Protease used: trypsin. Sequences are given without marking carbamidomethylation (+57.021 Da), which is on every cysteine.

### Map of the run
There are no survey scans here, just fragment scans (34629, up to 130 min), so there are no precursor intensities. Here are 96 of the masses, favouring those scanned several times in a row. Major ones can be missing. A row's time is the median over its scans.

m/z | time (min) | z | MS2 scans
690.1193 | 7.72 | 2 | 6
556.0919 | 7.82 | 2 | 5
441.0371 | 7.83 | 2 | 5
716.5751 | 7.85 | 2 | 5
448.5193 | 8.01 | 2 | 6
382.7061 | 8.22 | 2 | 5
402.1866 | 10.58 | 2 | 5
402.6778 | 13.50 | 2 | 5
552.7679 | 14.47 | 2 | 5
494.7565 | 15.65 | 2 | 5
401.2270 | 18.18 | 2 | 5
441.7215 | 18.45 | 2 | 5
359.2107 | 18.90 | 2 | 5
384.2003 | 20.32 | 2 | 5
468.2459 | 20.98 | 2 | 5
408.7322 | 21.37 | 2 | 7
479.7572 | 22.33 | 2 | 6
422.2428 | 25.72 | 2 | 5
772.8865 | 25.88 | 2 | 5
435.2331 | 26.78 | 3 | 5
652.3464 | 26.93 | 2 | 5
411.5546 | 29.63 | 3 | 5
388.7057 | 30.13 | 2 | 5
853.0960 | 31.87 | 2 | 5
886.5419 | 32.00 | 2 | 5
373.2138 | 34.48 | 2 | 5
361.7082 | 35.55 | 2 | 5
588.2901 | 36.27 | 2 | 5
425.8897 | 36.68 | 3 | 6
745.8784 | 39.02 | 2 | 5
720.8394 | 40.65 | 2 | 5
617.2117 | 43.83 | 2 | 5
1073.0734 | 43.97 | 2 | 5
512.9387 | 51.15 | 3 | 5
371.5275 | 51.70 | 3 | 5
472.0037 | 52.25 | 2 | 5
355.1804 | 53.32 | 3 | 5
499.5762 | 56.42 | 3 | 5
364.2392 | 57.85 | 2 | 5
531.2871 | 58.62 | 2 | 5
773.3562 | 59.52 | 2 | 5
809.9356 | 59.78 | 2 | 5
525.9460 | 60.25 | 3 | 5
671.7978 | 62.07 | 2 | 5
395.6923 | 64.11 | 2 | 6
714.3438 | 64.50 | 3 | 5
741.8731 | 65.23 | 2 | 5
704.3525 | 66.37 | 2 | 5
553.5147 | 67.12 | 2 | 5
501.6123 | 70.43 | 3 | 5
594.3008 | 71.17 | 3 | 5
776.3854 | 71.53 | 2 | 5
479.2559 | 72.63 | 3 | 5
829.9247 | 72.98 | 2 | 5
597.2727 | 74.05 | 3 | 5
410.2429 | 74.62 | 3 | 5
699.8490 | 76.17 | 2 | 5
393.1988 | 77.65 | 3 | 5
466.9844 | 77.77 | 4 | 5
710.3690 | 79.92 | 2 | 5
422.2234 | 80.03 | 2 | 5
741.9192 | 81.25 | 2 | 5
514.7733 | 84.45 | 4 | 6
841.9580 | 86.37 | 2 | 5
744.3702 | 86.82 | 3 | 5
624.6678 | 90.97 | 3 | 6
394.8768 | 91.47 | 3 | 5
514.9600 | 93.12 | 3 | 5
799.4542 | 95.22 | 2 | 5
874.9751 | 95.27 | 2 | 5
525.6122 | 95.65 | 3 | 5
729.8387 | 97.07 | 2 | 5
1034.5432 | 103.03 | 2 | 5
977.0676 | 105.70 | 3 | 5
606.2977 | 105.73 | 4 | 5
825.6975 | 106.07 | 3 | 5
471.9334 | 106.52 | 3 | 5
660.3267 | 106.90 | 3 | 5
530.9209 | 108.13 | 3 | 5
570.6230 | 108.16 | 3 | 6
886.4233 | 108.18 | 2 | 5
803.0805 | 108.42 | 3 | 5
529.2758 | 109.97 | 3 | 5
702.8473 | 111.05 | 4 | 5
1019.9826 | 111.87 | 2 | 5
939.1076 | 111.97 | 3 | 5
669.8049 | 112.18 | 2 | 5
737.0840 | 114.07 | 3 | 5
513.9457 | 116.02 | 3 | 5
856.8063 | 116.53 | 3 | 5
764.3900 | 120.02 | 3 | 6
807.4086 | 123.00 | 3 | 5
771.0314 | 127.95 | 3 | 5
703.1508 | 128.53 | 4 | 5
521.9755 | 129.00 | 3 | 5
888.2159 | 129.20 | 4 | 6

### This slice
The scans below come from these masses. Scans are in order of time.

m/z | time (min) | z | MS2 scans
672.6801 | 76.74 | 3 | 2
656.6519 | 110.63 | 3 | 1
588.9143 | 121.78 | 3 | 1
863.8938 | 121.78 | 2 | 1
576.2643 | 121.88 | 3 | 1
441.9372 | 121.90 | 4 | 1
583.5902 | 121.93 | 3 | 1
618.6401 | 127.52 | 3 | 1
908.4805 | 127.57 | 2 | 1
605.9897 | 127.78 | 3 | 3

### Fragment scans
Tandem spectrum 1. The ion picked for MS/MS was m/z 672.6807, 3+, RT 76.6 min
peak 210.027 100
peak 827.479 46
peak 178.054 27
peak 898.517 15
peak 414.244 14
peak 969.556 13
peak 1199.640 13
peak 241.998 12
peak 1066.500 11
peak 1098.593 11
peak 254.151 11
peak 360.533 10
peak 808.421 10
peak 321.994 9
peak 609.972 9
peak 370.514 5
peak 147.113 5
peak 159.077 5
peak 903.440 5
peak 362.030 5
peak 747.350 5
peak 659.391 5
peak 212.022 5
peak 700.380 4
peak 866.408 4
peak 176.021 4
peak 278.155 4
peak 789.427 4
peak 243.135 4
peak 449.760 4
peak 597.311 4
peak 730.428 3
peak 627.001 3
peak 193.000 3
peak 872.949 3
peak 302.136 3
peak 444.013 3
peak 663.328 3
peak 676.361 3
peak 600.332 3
Assignments: 659.391 y6, 730.428 y7, 827.479 y8, 414.244 y8++, 898.517 y9, 449.760 y9++, 969.556 y10, 1098.593 y11, 1199.640 y12, 600.332 y12++, 700.380 y14++, 808.421 y16++, 872.949 y17++, 159.077 b2, 254.151 b3-H2O, 302.136 internal TEA
Likeliest peptide: GTLEDTSLTEAAPAGADIKR
ID confidence: secure

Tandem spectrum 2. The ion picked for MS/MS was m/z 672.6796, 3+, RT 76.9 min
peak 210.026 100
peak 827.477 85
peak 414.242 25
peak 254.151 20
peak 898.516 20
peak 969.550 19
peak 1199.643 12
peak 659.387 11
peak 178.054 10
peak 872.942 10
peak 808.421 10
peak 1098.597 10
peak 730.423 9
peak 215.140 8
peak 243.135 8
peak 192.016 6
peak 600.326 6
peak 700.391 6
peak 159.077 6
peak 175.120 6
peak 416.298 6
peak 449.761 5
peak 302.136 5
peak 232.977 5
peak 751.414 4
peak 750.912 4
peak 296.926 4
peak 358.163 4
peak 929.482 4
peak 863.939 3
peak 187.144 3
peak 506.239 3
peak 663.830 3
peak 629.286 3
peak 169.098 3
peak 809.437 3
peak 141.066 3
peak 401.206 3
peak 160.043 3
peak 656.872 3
Same precursor as scan 1 and at about the same time. The peaks in common include scan 1's y9, y9++, y10, y11, y12, y12++, y16++ and y17++.
Assignments: 175.120 y1, 416.298 y3, 659.387 y6, 730.423 y7, 827.477 y8, 414.242 y8++, 898.516 y9, 449.761 y9++, 969.550 y10, 1098.597 y11, 1199.643 y12, 600.326 y12++, 656.872 y13++, 750.912 y15++, 808.421 y16++, 872.942 y17++, 929.482 y18++, 159.077 b2, 401.206 b4, 863.939 y17-H2O++, 141.066 b2-H2O, 254.151 b3-H2O, 169.098 internal AP, 187.144 internal TL-CO, 215.140 internal TL, 243.135 internal LE, 302.136 internal TEA, 358.163 internal LED, 751.414 y15++ isotope
Likeliest peptide: GTLEDTSLTEAAPAGADIKR
ID confidence: secure

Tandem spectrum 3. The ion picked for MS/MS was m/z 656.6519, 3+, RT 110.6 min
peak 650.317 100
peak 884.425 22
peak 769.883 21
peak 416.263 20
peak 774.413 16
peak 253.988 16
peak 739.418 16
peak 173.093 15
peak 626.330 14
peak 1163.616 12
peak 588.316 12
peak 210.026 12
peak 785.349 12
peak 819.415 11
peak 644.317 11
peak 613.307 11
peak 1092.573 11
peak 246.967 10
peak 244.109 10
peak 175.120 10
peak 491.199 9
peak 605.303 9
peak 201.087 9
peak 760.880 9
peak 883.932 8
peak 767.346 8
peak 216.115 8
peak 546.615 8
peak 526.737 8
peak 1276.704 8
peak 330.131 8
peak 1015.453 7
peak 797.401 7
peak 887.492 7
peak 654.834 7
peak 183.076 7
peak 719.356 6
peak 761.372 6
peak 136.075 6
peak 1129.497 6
Assignments: none
Likeliest peptide: none found

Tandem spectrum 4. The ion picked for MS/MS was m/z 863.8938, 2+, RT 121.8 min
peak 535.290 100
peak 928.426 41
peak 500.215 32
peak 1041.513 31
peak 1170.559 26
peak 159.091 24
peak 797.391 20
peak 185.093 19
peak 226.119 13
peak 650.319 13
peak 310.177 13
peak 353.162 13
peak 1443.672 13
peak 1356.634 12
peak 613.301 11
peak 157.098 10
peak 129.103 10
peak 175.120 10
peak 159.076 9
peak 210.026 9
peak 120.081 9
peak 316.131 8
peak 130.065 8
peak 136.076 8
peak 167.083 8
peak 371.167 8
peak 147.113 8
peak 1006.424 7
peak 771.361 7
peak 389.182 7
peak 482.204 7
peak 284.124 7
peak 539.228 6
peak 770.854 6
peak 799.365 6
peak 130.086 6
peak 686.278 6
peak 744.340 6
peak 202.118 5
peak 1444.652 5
Assignments: 147.113 y1, 310.177 y2, 535.290 y4, 650.319 y5, 797.391 y6, 928.426 y7, 1041.513 y8, 1170.559 y9, 1356.634 y10, 1443.672 y11, 770.854 y12++, 284.124 b3, 686.278 b6, 799.365 b7, 129.103 y1-H2O, 130.086 y1-NH3, 539.228 b5-H2O, 159.076 a2, 157.098 internal PS-CO, 167.083 internal PS-H2O, 185.093 internal PS, 226.119 internal PQ, 316.131 internal WE, 389.182 internal PQY, 500.215 internal PSWE, 613.301 internal PSWEI, 744.340 internal PSWEIM, 120.081 immonium F, 136.076 immonium Y, 159.091 immonium W, 771.361 y12++ isotope
Likeliest peptide: DAPSWEIMFDPQYK
ID confidence: secure

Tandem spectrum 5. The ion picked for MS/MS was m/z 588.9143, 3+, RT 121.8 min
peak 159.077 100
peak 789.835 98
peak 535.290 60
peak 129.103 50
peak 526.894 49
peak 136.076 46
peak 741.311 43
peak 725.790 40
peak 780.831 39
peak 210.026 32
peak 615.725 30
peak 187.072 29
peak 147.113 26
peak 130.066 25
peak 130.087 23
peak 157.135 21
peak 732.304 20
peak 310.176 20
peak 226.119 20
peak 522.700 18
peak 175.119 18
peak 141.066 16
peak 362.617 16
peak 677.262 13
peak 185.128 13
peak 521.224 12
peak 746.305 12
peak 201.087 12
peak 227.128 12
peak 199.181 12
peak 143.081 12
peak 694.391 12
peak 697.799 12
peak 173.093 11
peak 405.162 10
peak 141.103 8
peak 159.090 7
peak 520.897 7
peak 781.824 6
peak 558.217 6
Assignments: 147.113 y1, 310.176 y2, 535.290 y4, 697.799 y10++, 741.311 y11++, 789.835 y12++, 526.894 y12+++, 187.072 b2, 129.103 y1-H2O, 130.087 y1-NH3, 732.304 y11-H2O++, 780.831 y12-H2O++, 159.077 a2, 226.119 internal PQ, 136.076 immonium Y, 159.090 immonium W
Likeliest peptide: DAPSWEIMFDPQYK plus a calcium ion in place of two protons (+37.947 Da), site not determined
ID confidence: uncertain

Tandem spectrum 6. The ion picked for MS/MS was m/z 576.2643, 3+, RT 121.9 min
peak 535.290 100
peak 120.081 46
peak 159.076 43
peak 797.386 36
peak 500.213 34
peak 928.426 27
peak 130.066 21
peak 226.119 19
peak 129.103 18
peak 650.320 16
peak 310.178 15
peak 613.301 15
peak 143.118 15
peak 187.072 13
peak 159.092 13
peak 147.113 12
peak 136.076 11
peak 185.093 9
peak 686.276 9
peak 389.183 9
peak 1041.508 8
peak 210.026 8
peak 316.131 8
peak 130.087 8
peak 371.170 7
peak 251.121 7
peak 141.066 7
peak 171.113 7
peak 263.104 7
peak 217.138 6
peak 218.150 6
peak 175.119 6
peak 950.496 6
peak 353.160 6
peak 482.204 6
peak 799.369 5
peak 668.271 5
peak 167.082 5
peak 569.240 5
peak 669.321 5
The same neutral mass as scan 4, at another charge and at about the same time. Recurring here: scan 4's b7, y1, y2, y4, y5, y6, y7 and y8.
Assignments: 147.113 y1, 310.178 y2, 535.290 y4, 650.320 y5, 797.386 y6, 928.426 y7, 1041.508 y8, 187.072 b2, 686.276 b6, 799.369 b7, 129.103 y1-H2O, 130.087 y1-NH3, 668.271 b6-H2O, 159.076 a2, 167.082 internal PS-H2O, 185.093 internal PS, 226.119 internal PQ, 263.104 internal FD, 316.131 internal WE, 353.160 internal PSW-H2O, 371.170 internal PSW, 389.183 internal PQY, 500.213 internal PSWE, 613.301 internal PSWEI, 120.081 immonium F, 136.076 immonium Y, 159.092 immonium W
Likeliest peptide: DAPSWEIMFDPQYK
ID confidence: secure

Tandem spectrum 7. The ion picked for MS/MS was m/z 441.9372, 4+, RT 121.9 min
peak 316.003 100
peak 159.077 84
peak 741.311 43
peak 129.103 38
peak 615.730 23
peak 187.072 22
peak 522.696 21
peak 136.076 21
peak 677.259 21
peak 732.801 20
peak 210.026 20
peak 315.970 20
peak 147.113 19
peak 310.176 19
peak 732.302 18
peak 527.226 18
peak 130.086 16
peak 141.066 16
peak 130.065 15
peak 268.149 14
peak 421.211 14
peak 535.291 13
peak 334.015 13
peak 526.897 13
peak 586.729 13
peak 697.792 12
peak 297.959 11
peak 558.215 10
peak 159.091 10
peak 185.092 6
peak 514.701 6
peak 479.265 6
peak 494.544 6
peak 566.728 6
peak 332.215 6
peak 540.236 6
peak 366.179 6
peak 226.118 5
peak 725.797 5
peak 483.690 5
Against scan 4, this peptide measures about 37.95 Da heavier. Shared peaks include scan 4's y1, y2 and y4.
Assignments: 147.113 y1, 310.176 y2, 535.291 y4, 268.149 y4++, 483.690 y7++, 540.236 y8++, 697.792 y10++, 741.311 y11++, 187.072 b2, 129.103 y1-H2O, 130.086 y1-NH3, 421.211 y3-NH3, 732.302 y11-H2O++, 732.801 y11-NH3++, 159.077 a2, 185.092 internal PS, 226.118 internal PQ, 136.076 immonium Y, 159.091 immonium W
Likeliest peptide: DAPSWEIMFDPQYK plus a calcium ion in place of two protons (+37.947 Da), site not determined
ID confidence: probable

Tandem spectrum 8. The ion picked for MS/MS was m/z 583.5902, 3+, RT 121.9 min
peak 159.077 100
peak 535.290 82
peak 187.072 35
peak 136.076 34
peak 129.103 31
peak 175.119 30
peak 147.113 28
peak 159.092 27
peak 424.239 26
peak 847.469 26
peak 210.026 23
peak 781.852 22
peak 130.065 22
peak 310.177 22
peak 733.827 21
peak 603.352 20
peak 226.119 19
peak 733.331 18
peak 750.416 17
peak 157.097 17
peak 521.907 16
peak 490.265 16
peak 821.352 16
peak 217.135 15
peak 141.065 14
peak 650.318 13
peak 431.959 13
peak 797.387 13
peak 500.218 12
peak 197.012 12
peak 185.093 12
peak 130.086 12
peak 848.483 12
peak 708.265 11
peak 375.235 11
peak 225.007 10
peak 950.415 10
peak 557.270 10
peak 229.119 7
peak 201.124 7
Against scan 4, the neutral mass is about 21.98 Da heavier. The peaks in common include scan 4's y1, y2, y4, y5 and y6. Shifted by that mass, divided by the ion's charge: that scan's b6 to 708.265, b7 to 821.352, y12++ to 781.852.
Assignments: 147.113 y1, 310.177 y2, 535.290 y4, 650.318 y5, 797.387 y6, 733.331 y11++, 781.852 y12++, 187.072 b2, 708.265 b6, 821.352 b7, 129.103 y1-H2O, 130.086 y1-NH3, 159.077 a2, 157.097 internal PS-CO, 185.093 internal PS, 226.119 internal PQ, 136.076 immonium Y, 159.092 immonium W, 733.827 y11++ isotope
Likeliest peptide: DAPSWEIMFDPQYK + a sodium ion in place of a proton (+21.982 Da) (site open)
ID confidence: probable

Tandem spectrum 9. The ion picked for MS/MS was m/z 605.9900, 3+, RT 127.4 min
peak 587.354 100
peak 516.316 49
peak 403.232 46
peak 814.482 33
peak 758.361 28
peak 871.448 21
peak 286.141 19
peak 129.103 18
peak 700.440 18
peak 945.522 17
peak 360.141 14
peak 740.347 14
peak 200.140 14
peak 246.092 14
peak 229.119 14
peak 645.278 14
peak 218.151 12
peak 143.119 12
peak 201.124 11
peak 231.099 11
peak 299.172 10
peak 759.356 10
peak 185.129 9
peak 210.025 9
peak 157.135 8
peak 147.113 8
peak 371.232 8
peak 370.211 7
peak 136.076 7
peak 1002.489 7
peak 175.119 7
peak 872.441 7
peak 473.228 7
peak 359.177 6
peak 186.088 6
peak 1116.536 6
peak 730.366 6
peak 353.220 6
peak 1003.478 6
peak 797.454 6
Assignments: 147.113 y1, 218.151 y2, 403.232 y4, 516.316 y5, 587.354 y6, 700.440 y7, 814.482 y8, 945.522 y9, 229.119 b2, 286.141 b3, 758.361 b7, 871.448 b8, 1002.489 b9, 1116.536 b10, 129.103 y1-H2O, 200.140 y2-H2O, 797.454 y8-NH3, 740.347 b7-H2O, 201.124 a2, 730.366 a7, 157.135 internal IA-CO, 185.129 internal IA, 186.088 internal GQ, 231.099 internal TE, 246.092 internal MN, 299.172 internal NIA, 359.177 internal IMN, 360.141 internal TEE, 370.211 internal ALGQ, 473.228 internal ITEE
Likeliest peptide: IDGITEEIMNIALGQAK
ID confidence: secure

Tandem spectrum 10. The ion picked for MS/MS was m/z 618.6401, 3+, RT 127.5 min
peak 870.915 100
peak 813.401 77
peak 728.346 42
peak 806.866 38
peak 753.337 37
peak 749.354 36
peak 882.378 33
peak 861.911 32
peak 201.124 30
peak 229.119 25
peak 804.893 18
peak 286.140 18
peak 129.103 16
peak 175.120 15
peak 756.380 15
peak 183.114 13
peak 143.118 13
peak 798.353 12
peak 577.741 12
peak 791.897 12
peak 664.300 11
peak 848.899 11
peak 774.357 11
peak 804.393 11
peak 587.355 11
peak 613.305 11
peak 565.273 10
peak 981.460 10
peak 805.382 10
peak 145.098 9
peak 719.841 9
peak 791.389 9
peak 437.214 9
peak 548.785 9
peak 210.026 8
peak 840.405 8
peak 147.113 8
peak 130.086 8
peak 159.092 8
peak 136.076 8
Assignments: 147.113 y1, 587.355 y6, 613.305 y11++, 728.346 y13++, 813.401 y15++, 870.915 y16++, 229.119 b2, 286.140 b3, 129.103 y1-H2O, 130.086 y1-NH3, 719.841 y13-NH3++, 804.393 y15-H2O++, 804.893 y15-NH3++, 861.911 y16-H2O++, 201.124 a2
Likeliest peptide: IDGITEEIMNIALGQAK plus a potassium ion in place of a proton (+37.956 Da), site not determined
ID confidence: uncertain

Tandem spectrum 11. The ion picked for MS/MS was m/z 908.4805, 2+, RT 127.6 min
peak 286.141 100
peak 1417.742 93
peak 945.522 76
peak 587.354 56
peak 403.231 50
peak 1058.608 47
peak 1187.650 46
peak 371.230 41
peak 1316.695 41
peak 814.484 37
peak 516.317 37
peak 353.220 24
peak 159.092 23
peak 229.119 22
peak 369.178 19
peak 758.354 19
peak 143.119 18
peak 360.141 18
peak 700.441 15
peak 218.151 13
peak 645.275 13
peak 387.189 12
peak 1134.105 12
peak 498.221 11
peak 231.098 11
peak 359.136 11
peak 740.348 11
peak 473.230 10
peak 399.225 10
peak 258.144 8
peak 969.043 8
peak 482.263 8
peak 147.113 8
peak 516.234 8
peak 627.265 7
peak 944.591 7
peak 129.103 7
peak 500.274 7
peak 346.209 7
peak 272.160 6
The same neutral mass as scan 9, at another charge and at about the same time. Shared peaks include that scan's y1, y2, y4, y5, y6, y7, y8 and y9.
Assignments: 147.113 y1, 218.151 y2, 346.209 y3, 403.231 y4, 516.317 y5, 587.354 y6, 700.441 y7, 814.484 y8, 945.522 y9, 1058.608 y10, 1187.650 y11, 1316.695 y12, 1417.742 y13, 229.119 b2, 286.141 b3, 399.225 b4, 500.274 b5, 758.354 b7, 129.103 y1-H2O, 482.263 b5-H2O, 740.348 b7-H2O, 258.144 a3, 371.230 a4, 231.098 internal TE, 272.160 internal GIT, 360.141 internal TEE, 387.189 internal DGIT, 473.230 internal ITEE
Likeliest peptide: IDGITEEIMNIALGQAK
ID confidence: secure

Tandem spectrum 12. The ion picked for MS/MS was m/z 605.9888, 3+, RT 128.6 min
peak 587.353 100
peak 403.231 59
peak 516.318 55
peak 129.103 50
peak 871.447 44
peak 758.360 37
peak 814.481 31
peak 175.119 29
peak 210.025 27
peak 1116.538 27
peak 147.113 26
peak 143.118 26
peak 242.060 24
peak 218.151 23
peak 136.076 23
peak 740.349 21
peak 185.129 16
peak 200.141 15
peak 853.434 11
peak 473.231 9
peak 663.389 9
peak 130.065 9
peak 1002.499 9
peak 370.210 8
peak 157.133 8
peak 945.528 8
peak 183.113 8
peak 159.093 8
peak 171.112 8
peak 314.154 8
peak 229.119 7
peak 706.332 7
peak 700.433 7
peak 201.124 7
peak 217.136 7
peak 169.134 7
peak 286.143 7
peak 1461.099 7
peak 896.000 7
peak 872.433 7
Same neutral mass as scan 11, in a different charge state. Recurring here: scan 11's y1, y2, y4, y5, y6, y7, y8 and y9.
Assignments: 147.113 y1, 218.151 y2, 403.231 y4, 516.318 y5, 587.353 y6, 700.433 y7, 814.481 y8, 945.528 y9, 229.119 b2, 286.143 b3, 758.360 b7, 871.447 b8, 1002.499 b9, 1116.538 b10, 129.103 y1-H2O, 200.141 y2-H2O, 740.349 b7-H2O, 853.434 b8-H2O, 201.124 a2, 143.118 internal GI-CO, 157.133 internal IA-CO, 171.112 internal GI, 185.129 internal IA, 370.210 internal ALGQ
Likeliest peptide: IDGITEEIMNIALGQAK
ID confidence: secure

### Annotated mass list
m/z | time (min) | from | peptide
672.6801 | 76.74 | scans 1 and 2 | GTLEDTSLTEAAPAGADIKR
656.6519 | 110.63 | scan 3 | unknown
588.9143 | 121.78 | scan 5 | DAPSWEIMFDPQYK plus a calcium ion in place of two protons (+37.947 Da), site not determined (only a guess)
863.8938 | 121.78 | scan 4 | DAPSWEIMFDPQYK
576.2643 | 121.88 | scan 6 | DAPSWEIMFDPQYK
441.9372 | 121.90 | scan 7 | DAPSWEIMFDPQYK with a calcium ion in place of two protons (+37.947 Da); the site is not settled
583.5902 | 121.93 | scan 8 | DAPSWEIMFDPQYK, carrying a sodium ion in place of a proton (+21.982 Da) at an undetermined site
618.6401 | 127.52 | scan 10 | IDGITEEIMNIALGQAK and a potassium ion in place of a proton (+37.956 Da), position not fixed by the fragments (only a guess)
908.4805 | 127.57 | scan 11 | IDGITEEIMNIALGQAK
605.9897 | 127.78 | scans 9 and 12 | IDGITEEIMNIALGQAK